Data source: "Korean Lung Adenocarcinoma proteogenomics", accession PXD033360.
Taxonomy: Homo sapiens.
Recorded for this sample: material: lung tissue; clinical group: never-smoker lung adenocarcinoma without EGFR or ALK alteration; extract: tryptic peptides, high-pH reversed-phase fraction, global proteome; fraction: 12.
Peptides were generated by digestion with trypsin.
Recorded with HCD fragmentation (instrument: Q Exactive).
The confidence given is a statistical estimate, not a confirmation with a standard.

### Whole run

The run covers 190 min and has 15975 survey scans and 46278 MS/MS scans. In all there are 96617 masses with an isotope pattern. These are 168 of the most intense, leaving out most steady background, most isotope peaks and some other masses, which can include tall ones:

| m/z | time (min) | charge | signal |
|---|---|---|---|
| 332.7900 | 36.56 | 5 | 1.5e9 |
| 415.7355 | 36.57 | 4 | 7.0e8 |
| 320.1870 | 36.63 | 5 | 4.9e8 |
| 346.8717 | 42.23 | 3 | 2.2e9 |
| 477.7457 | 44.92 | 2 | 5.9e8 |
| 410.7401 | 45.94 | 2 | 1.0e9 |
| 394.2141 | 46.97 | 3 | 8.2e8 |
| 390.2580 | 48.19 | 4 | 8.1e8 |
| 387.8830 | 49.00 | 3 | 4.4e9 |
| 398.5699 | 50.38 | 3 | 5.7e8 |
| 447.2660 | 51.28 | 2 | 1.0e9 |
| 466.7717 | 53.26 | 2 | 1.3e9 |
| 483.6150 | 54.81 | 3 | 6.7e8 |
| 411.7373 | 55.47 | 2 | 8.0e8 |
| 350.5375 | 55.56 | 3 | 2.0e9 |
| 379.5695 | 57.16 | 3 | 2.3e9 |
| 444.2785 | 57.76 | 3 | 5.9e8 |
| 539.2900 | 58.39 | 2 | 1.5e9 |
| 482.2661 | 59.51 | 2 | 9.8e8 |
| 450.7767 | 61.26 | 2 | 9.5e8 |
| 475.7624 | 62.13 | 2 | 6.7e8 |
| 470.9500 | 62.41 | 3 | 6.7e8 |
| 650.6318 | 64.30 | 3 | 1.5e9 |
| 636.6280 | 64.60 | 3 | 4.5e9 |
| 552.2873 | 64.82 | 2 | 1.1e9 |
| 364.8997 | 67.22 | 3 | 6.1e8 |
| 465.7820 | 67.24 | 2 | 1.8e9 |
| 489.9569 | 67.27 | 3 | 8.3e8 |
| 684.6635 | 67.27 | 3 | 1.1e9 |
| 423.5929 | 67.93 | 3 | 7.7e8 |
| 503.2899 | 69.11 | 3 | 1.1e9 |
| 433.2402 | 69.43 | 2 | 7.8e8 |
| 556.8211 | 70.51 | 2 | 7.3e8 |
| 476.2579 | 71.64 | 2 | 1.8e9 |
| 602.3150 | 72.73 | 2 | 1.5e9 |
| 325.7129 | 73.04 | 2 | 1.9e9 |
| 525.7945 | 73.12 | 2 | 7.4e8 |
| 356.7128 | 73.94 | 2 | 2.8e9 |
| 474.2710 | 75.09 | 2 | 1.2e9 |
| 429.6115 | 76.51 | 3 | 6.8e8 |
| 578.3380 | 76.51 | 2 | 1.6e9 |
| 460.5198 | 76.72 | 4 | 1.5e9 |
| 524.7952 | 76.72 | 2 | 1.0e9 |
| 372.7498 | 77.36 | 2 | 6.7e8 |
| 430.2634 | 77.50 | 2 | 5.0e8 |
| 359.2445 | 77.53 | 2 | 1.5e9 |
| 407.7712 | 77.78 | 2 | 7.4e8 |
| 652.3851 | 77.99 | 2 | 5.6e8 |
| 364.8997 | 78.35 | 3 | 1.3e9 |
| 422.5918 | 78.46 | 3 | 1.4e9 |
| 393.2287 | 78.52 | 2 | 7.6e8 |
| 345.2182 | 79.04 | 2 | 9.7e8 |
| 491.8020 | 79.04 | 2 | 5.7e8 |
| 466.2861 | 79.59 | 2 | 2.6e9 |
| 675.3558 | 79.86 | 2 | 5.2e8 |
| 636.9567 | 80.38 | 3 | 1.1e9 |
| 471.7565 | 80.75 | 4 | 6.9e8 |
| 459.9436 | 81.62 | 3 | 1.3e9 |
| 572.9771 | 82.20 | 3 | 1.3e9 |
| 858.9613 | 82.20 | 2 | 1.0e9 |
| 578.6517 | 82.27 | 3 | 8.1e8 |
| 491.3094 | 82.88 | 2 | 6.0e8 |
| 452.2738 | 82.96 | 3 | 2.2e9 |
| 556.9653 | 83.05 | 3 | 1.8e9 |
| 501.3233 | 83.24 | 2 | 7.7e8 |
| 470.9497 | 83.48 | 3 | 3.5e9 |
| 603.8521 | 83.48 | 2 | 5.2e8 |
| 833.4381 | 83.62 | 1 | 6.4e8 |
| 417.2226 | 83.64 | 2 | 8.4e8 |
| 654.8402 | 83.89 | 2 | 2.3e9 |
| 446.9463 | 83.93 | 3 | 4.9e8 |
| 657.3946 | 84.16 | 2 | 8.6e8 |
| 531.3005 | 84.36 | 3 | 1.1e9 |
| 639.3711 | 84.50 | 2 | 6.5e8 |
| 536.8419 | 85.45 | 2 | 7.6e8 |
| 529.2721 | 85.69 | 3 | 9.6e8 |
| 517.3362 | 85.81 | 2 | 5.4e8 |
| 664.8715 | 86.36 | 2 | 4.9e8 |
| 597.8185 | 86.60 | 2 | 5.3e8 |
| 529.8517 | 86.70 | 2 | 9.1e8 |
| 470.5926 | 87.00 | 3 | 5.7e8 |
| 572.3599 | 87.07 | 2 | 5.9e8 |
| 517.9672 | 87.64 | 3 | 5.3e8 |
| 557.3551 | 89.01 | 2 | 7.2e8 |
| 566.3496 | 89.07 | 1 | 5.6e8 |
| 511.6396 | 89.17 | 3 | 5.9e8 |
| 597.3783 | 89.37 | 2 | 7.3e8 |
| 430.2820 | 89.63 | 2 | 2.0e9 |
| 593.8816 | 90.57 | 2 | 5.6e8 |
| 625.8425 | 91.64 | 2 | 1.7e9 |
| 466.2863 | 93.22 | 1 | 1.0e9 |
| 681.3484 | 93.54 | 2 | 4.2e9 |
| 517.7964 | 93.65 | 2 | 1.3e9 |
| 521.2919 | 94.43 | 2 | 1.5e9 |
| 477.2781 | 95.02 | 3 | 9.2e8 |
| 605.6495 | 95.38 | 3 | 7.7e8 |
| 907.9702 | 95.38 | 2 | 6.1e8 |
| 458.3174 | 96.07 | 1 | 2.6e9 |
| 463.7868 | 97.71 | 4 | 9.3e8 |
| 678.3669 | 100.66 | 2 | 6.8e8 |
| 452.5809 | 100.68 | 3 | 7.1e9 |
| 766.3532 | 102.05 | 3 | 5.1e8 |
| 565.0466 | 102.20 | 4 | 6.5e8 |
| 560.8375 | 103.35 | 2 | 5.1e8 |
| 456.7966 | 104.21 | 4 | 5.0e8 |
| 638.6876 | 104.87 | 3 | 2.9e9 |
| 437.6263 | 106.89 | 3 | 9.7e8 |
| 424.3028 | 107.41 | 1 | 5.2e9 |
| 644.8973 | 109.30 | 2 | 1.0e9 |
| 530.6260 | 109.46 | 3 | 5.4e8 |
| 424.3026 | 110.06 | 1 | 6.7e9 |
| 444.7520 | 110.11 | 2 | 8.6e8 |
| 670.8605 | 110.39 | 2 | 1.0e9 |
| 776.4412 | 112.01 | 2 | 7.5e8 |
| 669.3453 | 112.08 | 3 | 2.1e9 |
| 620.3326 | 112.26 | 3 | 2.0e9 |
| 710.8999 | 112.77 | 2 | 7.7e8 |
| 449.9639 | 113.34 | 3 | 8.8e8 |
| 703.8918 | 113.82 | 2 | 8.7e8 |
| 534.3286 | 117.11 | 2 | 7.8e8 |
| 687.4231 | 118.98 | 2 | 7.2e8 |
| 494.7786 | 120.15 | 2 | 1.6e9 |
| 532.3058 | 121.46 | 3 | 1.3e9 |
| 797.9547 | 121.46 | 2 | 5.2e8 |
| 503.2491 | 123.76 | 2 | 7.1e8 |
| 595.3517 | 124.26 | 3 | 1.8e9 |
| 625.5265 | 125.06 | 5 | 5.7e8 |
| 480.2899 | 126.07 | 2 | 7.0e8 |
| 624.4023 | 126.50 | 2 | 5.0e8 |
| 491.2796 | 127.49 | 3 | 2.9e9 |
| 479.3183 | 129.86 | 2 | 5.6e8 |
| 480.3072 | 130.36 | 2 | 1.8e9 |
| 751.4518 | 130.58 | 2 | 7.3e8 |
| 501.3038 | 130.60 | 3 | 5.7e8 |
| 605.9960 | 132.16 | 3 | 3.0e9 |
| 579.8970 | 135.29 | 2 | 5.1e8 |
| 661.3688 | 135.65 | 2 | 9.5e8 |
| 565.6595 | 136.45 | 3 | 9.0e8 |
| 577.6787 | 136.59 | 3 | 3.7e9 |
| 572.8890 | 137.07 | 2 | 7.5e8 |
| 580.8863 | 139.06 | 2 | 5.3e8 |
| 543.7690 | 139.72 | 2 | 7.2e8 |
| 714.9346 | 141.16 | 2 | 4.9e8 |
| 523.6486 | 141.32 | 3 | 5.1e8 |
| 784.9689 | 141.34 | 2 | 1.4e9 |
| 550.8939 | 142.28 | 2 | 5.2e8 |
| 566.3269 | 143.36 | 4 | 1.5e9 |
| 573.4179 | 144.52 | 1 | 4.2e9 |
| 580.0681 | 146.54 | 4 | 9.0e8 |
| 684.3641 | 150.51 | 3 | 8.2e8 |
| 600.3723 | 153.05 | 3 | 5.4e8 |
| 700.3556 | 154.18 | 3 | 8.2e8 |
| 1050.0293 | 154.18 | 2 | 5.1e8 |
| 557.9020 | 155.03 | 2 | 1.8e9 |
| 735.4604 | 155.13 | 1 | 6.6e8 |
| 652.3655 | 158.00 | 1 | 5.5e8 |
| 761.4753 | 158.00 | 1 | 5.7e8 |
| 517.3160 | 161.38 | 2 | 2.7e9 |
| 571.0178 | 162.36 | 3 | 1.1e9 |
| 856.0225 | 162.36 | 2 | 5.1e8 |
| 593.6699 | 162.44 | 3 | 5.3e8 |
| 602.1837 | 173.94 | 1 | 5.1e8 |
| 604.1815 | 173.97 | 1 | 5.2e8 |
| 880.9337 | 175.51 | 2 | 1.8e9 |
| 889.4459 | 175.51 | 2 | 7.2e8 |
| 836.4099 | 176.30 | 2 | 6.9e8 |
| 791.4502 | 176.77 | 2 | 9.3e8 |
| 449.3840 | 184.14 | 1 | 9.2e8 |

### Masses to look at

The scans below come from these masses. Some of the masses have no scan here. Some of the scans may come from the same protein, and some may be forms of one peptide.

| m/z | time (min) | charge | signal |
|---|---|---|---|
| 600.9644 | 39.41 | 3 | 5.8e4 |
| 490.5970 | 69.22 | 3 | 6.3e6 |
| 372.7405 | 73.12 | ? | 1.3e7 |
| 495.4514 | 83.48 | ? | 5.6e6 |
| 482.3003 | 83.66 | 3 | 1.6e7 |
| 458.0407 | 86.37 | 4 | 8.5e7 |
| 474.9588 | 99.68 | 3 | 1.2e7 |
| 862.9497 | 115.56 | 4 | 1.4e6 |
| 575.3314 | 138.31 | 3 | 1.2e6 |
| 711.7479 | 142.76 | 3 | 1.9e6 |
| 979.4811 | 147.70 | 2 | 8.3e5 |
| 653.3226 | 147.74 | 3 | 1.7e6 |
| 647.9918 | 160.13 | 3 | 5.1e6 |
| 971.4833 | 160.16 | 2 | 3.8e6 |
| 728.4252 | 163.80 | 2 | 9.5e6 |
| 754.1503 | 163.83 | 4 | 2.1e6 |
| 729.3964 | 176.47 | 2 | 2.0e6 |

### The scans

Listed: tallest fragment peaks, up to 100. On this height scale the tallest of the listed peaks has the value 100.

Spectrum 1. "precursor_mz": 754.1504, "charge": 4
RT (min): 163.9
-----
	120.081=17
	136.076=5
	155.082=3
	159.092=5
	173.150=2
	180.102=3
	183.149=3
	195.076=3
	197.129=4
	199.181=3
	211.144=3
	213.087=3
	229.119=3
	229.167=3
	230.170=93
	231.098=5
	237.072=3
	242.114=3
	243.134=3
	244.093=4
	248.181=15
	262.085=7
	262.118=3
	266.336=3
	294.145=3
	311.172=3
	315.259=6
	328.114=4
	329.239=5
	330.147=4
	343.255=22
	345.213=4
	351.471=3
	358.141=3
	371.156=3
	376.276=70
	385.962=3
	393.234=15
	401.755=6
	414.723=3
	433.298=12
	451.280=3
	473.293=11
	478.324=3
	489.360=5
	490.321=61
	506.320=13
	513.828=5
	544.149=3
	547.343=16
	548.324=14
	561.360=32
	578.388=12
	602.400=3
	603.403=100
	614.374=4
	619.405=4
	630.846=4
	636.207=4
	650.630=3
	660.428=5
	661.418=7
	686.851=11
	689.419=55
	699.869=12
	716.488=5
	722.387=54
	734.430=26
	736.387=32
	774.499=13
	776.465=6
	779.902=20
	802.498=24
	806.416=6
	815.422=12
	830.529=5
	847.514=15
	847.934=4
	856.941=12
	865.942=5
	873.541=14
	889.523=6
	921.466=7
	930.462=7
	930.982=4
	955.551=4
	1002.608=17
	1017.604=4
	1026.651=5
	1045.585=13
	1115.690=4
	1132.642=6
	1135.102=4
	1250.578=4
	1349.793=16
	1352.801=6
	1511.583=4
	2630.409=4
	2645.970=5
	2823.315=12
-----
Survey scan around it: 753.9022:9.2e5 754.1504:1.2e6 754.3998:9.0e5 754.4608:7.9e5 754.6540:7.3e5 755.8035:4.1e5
ID: (tmt)-LFAQLAGDDM(ox)EVSATELM(ox)NILNK(tmt) 0.90
Matched peaks: 376.276 is y1, 603.403 is y3, 716.488 is y4, 830.529 is y5, 343.255 is b1, 490.321 is b2, 561.360 is b3, 689.419 is b4, 802.498 is b5, 873.541 is b6, 1045.585 is b8, 473.293 is y2-NH3, 1026.651 is y7-CH4SO, 315.259 is a1, 244.093 is AGD internal, 120.081 is imm F, 230.170 is cleaved tag

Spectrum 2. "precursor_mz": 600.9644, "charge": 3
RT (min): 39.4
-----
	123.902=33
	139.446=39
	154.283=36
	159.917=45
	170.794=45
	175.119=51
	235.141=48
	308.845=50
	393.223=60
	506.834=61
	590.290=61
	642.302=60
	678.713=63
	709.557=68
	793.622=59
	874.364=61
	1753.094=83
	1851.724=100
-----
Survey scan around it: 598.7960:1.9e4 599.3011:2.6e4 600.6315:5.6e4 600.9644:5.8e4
ID: not identified

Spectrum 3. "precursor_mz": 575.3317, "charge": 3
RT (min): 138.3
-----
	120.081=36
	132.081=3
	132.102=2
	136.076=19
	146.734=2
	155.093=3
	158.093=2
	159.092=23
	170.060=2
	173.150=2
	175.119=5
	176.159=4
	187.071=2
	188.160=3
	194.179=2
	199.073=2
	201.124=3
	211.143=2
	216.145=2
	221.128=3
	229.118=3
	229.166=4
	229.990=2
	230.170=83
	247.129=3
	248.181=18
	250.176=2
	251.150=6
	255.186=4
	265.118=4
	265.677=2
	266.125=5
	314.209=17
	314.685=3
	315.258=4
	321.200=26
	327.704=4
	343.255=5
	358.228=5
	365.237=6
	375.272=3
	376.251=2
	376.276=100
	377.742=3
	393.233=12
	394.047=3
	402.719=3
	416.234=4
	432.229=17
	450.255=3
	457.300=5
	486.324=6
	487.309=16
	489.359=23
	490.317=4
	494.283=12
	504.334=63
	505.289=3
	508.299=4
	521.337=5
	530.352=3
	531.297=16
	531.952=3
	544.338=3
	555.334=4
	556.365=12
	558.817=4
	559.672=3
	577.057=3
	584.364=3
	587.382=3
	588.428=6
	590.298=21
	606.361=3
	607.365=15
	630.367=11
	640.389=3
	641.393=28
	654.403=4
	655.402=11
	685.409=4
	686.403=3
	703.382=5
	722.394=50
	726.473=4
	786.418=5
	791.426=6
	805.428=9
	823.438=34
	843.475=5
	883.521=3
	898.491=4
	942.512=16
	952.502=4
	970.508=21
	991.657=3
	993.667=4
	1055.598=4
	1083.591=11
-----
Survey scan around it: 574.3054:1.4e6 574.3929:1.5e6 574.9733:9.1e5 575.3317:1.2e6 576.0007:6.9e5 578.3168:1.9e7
ID: (tmt)-YTLDTFLHQK(tmt) 0.99
Matched peaks: 376.276 is y1, 504.334 is y2, 641.393 is y3, 321.200 is y3++, 377.742 is y4++, 393.233 is b1, 494.283 is b2, 607.365 is b3, 722.394 is b4, 823.438 is b5, 970.508 is b6, 1083.591 is b7, 486.324 is y2-H2O, 487.309 is y2-NH3, 805.428 is b5-H2O, 952.502 is b6-H2O, 365.237 is a1, 942.512 is a6, 1055.598 is a7, 201.124 is LD-CO internal, 229.118 is LD internal, 251.150 is LH internal, 266.125 is HQ internal, 120.081 is imm F, 136.076 is imm Y, 230.170 is cleaved tag

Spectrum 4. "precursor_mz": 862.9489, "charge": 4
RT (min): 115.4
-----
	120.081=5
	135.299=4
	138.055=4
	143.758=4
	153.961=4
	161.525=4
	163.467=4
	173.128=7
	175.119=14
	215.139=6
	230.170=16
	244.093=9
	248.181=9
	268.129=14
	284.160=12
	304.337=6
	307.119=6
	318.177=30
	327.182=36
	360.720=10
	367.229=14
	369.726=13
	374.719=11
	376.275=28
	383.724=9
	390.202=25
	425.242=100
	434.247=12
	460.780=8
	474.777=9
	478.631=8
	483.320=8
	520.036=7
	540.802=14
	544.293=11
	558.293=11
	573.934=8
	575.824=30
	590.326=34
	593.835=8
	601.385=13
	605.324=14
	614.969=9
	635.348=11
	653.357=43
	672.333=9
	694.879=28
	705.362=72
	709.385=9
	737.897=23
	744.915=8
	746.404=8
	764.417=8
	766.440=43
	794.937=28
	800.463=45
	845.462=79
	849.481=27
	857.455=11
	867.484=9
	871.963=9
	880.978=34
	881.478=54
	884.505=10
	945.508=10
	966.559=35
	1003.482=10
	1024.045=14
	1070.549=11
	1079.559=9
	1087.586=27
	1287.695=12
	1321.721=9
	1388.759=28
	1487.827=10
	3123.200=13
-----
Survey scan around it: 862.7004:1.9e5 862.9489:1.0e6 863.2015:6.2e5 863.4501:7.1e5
ID: (tmt)-HQGTITVNEEGTQATTVTTVGFM(ox)PLSTQVR 0.90
Matched peaks: 175.119 is y1, 590.326 is y5, 800.463 is y7, 367.229 is b1, 653.357 is b4, 327.182 is b4++, 766.440 is b5, 383.724 is b5++, 867.484 is b6, 434.247 is b6++, 966.559 is b7, 540.802 is b8++, 605.324 is b9++, 1087.586 is y10-CH4SO, 1388.759 is y13-CH4SO, 1487.827 is y14-CH4SO, 635.348 is b4-H2O, 318.177 is b4-H2O++, 374.719 is b5-H2O++, 849.481 is b6-H2O, 425.242 is b6-H2O++, 474.777 is b7-H2O++, 120.081 is imm F, 230.170 is cleaved tag

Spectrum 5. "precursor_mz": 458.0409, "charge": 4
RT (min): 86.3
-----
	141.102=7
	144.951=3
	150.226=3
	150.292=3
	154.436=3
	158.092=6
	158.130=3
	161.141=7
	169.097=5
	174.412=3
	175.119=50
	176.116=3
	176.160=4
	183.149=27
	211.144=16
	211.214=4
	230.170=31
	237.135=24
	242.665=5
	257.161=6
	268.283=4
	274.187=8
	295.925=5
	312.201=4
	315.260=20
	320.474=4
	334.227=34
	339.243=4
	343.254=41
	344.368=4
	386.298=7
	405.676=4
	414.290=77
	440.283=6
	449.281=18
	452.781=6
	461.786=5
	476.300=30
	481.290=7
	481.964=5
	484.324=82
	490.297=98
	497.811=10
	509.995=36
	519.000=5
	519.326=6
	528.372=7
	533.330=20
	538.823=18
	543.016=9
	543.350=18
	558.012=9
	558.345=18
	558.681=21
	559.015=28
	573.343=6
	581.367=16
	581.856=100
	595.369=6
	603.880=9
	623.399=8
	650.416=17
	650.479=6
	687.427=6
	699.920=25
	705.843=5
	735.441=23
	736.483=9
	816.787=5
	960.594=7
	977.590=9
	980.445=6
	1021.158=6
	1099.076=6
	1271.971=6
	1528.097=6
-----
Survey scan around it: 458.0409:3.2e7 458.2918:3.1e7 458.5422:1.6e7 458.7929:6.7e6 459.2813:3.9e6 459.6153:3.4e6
ID: (tmt)-IAPRPASGPIRPIVR 0.99
Matched peaks: 175.119 is y1, 274.187 is y2, 484.324 is y4, 242.665 is y4++, 497.811 is y9++, 533.330 is y10++, 581.856 is y11++, 343.254 is b1, 414.290 is b2, 334.227 is b4++, 461.786 is b7++, 490.297 is b8++, 538.823 is b9++, 595.369 is b10++, 449.281 is b11+++, 519.326 is b13+++, 158.092 is y1-NH3, 257.161 is y2-NH3, 623.399 is y5-NH3, 312.201 is y5-NH3++, 736.483 is y6-NH3, 977.590 is y9-NH3, 573.343 is y11-NH3++, 699.920 is y13-NH3++, 735.441 is y14-NH3++, 650.416 is b4-NH3, 452.781 is b7-H2O++, 481.290 is b8-H2O++, 315.260 is a1, 386.298 is a2, 141.102 is AP-CO internal, 169.097 is AP internal, 183.149 is PI-CO internal, 211.144 is PI internal, 230.170 is cleaved tag

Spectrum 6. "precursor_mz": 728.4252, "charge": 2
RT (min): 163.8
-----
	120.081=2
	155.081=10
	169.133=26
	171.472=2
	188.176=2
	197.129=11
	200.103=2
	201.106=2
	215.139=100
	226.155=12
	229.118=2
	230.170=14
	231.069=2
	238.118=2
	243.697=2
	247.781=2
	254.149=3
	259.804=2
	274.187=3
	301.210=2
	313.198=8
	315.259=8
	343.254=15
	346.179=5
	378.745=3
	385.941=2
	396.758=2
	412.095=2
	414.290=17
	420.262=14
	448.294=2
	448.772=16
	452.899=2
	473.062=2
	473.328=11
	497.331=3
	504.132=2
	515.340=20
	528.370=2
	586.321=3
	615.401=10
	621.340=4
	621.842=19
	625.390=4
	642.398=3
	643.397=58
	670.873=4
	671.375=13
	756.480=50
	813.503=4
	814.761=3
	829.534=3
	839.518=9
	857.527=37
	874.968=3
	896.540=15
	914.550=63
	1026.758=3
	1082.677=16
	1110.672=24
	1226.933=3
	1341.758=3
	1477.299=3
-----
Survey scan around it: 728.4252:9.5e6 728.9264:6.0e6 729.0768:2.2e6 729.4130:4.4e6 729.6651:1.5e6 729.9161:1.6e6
ID: (tmt)-LATQLTGPVMPV 0.99
Matched peaks: 215.139 is y2, 346.179 is y3, 343.254 is b1, 414.290 is b2, 515.340 is b3, 643.397 is b4, 756.480 is b5, 857.527 is b6, 914.550 is b7, 1110.672 is b9, 197.129 is y2-H2O, 497.331 is b3-H2O, 625.390 is b4-H2O, 839.518 is b6-H2O, 896.540 is b7-H2O, 315.259 is a1, 615.401 is a4, 829.534 is a6, 1082.677 is a9, 155.081 is GP internal, 254.149 is GPV internal, 230.170 is cleaved tag

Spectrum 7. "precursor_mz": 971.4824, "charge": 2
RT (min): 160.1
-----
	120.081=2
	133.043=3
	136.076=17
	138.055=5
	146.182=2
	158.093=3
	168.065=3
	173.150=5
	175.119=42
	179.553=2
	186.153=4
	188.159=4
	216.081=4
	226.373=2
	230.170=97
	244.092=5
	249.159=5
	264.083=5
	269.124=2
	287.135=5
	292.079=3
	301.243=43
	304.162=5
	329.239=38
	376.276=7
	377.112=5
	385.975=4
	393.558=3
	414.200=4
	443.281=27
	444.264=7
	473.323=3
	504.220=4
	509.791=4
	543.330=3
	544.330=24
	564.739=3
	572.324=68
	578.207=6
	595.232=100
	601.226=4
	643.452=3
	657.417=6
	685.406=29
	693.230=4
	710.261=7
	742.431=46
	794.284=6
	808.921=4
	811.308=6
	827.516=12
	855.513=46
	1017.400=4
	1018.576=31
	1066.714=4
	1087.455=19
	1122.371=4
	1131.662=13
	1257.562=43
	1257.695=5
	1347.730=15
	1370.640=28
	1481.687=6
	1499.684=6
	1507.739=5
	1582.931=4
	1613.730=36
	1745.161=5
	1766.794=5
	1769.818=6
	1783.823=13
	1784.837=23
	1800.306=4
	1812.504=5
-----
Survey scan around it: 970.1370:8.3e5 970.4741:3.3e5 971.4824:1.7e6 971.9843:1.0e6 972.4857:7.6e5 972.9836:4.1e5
ID: (tmt)-VNEIGIYLTDC(cam)MER 0.99
Matched peaks: 175.119 is y1, 304.162 is y2, 595.232 is y4, 710.261 is y5, 811.308 is y6, 1087.455 is y8, 1257.562 is y10, 1370.640 is y11, 1499.684 is y12, 1613.730 is y13, 329.239 is b1, 443.281 is b2, 572.324 is b3, 685.406 is b4, 742.431 is b5, 855.513 is b6, 1018.576 is b7, 1131.662 is b8, 1347.730 is b10, 158.093 is y1-NH3, 287.135 is y2-NH3, 578.207 is y4-NH3, 693.230 is y5-NH3, 794.284 is y6-NH3, 1481.687 is y12-H2O, 301.243 is a1, 544.330 is a3, 657.417 is a4, 827.516 is a6, 244.092 is NE internal, 264.083 is C(cam)M-CO internal, 292.079 is C(cam)M internal, 377.112 is TDC(cam) internal, 414.200 is NEIG internal, 133.043 is imm C(cam), 136.076 is imm Y, 230.170 is cleaved tag

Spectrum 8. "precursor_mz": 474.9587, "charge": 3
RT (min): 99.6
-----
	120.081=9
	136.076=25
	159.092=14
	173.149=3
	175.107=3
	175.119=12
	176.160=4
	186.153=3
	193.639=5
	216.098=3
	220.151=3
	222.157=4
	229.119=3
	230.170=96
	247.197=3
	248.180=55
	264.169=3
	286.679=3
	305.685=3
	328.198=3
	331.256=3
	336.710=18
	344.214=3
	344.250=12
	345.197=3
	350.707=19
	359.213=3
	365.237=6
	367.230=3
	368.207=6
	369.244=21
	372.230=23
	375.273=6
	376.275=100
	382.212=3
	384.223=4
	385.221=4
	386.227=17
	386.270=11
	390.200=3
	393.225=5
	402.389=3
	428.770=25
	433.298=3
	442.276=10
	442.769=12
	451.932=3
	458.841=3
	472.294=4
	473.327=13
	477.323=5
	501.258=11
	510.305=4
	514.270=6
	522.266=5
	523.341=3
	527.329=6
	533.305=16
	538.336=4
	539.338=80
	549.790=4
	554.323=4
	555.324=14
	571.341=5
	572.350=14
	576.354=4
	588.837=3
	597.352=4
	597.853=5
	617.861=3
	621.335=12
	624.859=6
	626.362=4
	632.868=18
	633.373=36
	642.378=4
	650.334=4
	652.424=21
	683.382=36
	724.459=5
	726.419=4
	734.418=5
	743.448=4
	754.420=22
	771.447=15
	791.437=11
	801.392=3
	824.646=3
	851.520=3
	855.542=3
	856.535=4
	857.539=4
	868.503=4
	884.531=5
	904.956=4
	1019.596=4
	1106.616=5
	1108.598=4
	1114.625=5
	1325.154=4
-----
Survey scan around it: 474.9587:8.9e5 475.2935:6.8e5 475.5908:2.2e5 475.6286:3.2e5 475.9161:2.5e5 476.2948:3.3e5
ID: (tmt)-RWQAIYK(tmt) 0.99
Matched peaks: 376.275 is y1, 539.338 is y2, 652.424 is y3, 851.520 is y5, 386.270 is b1, 193.639 is b1++, 572.350 is b2, 286.679 is b2++, 350.707 is b3++, 771.447 is b4, 386.227 is b4++, 884.531 is b5, 442.769 is b5++, 555.324 is b2-NH3, 683.382 is b3-NH3, 754.420 is b4-NH3, 743.448 is a4, 856.535 is a5, 136.076 is imm Y, 159.092 is imm W, 230.170 is cleaved tag, 857.539 is a5 isotope

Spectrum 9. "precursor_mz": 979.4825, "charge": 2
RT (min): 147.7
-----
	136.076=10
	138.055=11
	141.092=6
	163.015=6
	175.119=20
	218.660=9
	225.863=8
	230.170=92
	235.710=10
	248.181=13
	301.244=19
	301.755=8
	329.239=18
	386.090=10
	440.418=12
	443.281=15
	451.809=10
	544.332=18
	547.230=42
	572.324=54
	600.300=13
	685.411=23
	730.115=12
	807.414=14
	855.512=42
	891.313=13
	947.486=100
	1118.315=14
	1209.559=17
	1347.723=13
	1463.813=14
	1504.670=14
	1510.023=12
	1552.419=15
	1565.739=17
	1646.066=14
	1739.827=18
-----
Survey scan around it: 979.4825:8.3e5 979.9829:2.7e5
Compared with scan 7, the neutral mass is about 16.00 Da heavier. The peaks in common include that scan's b1, b2, b3, b4, b6 and y1.
ID: (tmt)-VNEIGIYLTDC(cam)M(ox)ER 0.99
Matched peaks: 175.119 is y1, 329.239 is b1, 443.281 is b2, 572.324 is b3, 685.411 is b4, 855.512 is b6, 547.230 is y4-CH4SO, 1209.559 is y10-CH4SO, 301.244 is a1, 544.332 is a3, 947.486 is precursor-CH4SO++, 136.076 is imm Y, 230.170 is cleaved tag

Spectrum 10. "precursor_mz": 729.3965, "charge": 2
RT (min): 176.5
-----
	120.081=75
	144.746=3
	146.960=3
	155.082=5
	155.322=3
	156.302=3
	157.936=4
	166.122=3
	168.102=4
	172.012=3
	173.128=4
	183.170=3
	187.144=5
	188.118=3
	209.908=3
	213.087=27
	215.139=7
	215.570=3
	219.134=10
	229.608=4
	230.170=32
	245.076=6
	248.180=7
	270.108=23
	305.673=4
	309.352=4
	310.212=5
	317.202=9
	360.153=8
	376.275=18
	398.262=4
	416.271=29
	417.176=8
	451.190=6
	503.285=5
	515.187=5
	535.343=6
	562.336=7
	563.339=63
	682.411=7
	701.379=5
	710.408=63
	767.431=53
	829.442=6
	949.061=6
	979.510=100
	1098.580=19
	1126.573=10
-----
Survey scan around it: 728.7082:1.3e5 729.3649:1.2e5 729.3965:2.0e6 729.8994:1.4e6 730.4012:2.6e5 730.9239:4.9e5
ID: (tmt)-SVFFGPDFITV 0.99
Matched peaks: 219.134 is y2, 317.202 is b1, 416.271 is b2, 563.339 is b3, 710.408 is b4, 767.431 is b5, 979.510 is b7, 1126.573 is b8, 398.262 is b2-H2O, 535.343 is a3, 682.411 is a4, 1098.580 is a8, 155.082 is GP internal, 187.144 is IT-CO internal, 213.087 is PD internal, 215.139 is IT internal, 270.108 is GPD internal, 360.153 is PDF internal, 417.176 is FGPD internal, 120.081 is imm F, 230.170 is cleaved tag

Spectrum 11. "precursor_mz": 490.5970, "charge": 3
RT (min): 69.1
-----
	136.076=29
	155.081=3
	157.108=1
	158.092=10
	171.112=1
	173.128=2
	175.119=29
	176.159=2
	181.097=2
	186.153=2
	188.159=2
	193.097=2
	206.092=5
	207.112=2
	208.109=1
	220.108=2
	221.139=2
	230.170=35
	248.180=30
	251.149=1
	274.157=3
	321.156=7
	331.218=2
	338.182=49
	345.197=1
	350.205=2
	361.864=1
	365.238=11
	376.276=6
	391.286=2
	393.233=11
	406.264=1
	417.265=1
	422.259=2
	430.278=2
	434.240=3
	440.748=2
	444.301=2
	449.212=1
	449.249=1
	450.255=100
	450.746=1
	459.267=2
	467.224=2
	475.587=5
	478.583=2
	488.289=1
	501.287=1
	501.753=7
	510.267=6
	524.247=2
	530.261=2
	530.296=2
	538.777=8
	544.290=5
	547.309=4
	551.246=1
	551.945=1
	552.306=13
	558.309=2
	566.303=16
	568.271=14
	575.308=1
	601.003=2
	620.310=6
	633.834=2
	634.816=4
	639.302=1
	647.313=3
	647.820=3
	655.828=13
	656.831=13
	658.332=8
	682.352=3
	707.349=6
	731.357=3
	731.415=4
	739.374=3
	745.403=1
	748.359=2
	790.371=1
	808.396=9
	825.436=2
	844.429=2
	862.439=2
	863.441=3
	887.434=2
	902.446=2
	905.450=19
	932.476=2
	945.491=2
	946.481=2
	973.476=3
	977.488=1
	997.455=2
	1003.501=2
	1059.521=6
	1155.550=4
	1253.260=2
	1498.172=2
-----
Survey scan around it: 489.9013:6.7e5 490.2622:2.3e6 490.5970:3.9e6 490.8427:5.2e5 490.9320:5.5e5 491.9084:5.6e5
ID: (tmt)-YGPPTRTEYR at M+1 0.99
Matched peaks: 175.119 is y1, 338.182 is y2, 467.224 is y3, 568.271 is y4, 510.267 is y8++, 538.777 is y9++, 393.233 is b1, 450.255 is b2, 547.309 is b3, 745.403 is b5, 566.303 is b8++, 157.108 is y1-H2O, 158.092 is y1-NH3, 321.156 is y2-NH3, 449.212 is y3-H2O, 551.246 is y4-NH3, 707.349 is y5-NH3, 808.396 is y6-NH3, 905.450 is y7-NH3, 501.753 is y8-NH3++, 1059.521 is y9-NH3, 530.261 is y9-NH3++, 365.238 is a1, 422.259 is a2, 155.081 is GP internal, 682.352 is PPTRTE internal, 748.359 is PTRTEY internal, 136.076 is imm Y, 230.170 is cleaved tag

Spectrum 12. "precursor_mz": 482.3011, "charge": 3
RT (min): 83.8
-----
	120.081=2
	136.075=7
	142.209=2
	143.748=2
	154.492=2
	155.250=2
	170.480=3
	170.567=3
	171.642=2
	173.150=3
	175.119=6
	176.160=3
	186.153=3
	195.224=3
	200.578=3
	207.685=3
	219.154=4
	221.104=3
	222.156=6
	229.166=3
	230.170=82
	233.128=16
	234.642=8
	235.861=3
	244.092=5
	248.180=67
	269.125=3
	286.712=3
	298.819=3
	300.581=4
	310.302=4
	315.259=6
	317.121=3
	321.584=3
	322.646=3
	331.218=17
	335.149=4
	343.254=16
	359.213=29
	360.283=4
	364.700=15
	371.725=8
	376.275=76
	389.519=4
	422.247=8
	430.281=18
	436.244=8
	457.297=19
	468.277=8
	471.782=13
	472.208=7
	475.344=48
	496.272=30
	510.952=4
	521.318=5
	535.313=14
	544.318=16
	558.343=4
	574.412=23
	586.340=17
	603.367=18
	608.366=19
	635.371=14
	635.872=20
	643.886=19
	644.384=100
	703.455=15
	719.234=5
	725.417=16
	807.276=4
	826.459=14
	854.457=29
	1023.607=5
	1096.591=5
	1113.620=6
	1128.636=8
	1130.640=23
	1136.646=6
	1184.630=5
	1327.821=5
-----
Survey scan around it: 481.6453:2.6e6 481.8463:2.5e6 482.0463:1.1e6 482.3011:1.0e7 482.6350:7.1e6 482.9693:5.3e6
ID: (tmt)-LNEREVVK(tmt) 0.99
Matched peaks: 376.275 is y1, 475.344 is y2, 574.412 is y3, 703.455 is y4, 430.281 is y5++, 343.254 is b1, 457.297 is b2, 586.340 is b3, 371.725 is b4++, 436.244 is b5++, 535.313 is b7++, 725.417 is b4-NH3, 854.457 is b5-NH3, 315.259 is a1, 558.343 is a3, 230.170 is cleaved tag

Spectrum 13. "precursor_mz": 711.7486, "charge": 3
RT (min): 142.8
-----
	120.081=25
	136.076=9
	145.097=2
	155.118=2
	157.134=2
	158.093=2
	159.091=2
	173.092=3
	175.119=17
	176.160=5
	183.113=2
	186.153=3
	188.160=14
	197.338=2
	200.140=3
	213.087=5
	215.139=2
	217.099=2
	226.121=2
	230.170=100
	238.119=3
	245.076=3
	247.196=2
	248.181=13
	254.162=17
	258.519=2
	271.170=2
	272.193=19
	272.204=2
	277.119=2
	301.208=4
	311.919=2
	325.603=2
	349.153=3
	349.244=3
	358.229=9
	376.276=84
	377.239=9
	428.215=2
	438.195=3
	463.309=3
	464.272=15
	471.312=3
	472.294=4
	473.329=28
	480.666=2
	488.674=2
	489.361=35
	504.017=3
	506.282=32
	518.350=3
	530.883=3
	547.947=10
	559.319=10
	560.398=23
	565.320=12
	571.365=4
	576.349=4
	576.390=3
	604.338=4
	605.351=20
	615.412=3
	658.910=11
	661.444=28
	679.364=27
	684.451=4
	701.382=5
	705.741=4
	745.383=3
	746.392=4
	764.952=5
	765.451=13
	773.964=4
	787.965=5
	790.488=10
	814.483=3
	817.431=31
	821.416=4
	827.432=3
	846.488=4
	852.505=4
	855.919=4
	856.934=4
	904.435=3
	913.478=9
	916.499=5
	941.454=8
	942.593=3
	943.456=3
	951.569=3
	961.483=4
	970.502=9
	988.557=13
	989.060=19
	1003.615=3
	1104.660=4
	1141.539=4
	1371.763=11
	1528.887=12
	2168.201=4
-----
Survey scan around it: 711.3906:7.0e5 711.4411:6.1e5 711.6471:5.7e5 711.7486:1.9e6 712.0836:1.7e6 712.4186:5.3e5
ID: (tmt)-FEVPDVLTSK(tmt)PSTVR 0.99
Matched peaks: 175.119 is y1, 559.319 is y5, 1003.615 is y7, 1104.660 is y8, 658.910 is y10++, 1528.887 is y12, 764.952 is y12++, 814.483 is y13++, 377.239 is b1, 506.282 is b2, 605.351 is b3, 817.431 is b5, 916.499 is b6, 787.965 is b10++, 158.093 is y1-NH3, 349.244 is a1, 705.741 is precursor-H2O+++, 120.081 is imm F, 230.170 is cleaved tag

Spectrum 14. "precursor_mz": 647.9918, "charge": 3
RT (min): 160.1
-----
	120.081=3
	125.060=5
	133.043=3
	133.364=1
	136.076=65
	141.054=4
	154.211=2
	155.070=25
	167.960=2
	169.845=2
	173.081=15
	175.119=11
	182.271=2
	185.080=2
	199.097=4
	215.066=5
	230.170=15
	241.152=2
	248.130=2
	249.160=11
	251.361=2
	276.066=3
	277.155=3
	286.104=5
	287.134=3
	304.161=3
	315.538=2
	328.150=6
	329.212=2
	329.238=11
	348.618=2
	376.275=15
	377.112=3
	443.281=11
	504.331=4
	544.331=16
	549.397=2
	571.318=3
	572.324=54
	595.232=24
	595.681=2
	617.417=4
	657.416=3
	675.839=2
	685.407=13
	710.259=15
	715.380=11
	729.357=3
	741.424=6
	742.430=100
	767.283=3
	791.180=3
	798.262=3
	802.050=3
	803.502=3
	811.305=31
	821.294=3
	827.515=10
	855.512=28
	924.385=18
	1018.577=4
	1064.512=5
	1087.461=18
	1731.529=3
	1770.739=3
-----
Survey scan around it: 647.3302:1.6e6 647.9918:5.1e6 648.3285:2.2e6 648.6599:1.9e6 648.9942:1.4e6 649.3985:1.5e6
Same neutral mass as scan 7, in a different charge state and at about the same time. Recurring here: that scan's b6, b7, y1, y2, y4, y5, y6 and y8.
ID: (tmt)-VNEIGIYLTDC(cam)MER 0.99
Matched peaks: 175.119 is y1, 304.161 is y2, 595.232 is y4, 710.259 is y5, 811.305 is y6, 924.385 is y7, 1087.461 is y8, 329.238 is b1, 443.281 is b2, 572.324 is b3, 685.407 is b4, 742.430 is b5, 855.512 is b6, 1018.577 is b7, 287.134 is y2-NH3, 544.331 is a3, 657.416 is a4, 827.515 is a6, 249.160 is IY-CO internal, 276.066 is DC(cam) internal, 277.155 is IY internal, 377.112 is TDC(cam) internal, 133.043 is imm C(cam), 136.076 is imm Y, 230.170 is cleaved tag

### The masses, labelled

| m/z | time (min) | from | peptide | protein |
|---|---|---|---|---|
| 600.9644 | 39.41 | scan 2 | unassigned | - |
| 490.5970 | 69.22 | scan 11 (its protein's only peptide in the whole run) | (tmt)-YGPPTRTEYR at M+1 | SRSF4 (rests on one peptide) |
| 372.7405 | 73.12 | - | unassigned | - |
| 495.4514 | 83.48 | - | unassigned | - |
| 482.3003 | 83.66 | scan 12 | (tmt)-LNEREVVK(tmt) | SERPIND1 |
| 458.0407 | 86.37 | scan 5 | (tmt)-IAPRPASGPIRPIVR | RPL13 |
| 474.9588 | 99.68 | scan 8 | (tmt)-RWQAIYK(tmt) | CAPNS1 |
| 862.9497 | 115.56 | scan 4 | (tmt)-HQGTITVNEEGTQATTVTTVGFM(ox)PLSTQVR | SERPIND1 |
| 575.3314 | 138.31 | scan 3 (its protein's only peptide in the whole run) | (tmt)-YTLDTFLHQK(tmt) | AKAP11 (rests on one peptide) |
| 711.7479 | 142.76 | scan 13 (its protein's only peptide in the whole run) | (tmt)-FEVPDVLTSK(tmt)PSTVR | GANC (rests on one peptide) |
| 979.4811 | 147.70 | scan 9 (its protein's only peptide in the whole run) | (tmt)-VNEIGIYLTDC(cam)M(ox)ER | ENTPD1 (rests on one peptide) |
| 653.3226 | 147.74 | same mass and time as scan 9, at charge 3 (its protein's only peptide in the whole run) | (tmt)-VNEIGIYLTDC(cam)M(ox)ER | ENTPD1 (rests on one peptide) |
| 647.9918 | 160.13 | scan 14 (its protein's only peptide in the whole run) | (tmt)-VNEIGIYLTDC(cam)MER | ENTPD1 (rests on one peptide) |
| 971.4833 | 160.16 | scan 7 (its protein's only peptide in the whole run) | (tmt)-VNEIGIYLTDC(cam)MER | ENTPD1 (rests on one peptide) |
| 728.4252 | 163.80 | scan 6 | (tmt)-LATQLTGPVMPV | RPL13 |
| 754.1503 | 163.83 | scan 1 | (tmt)-LFAQLAGDDM(ox)EVSATELM(ox)NILNK(tmt) | CAPNS1 |
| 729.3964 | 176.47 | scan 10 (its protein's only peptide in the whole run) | (tmt)-SVFFGPDFITV | NFU1 (rests on one peptide) |

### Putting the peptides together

- Scans 1 and 8: 2 peptides of Calpain small subunit 1 (CAPNS1, P04632). These scans cover residues 104-126 and 173-179 of its 268 residues.
- Scans 4 and 12: 2 peptides of Heparin cofactor 2 (SERPIND1, P05546). These scans cover residues 315-322 and 439-468 of its 499 residues.
- Scans 5 and 6: 2 peptides of Large ribosomal subunit protein eL13 (RPL13, P26373). These scans cover residues 46-60 and 146-157 of its 211 residues.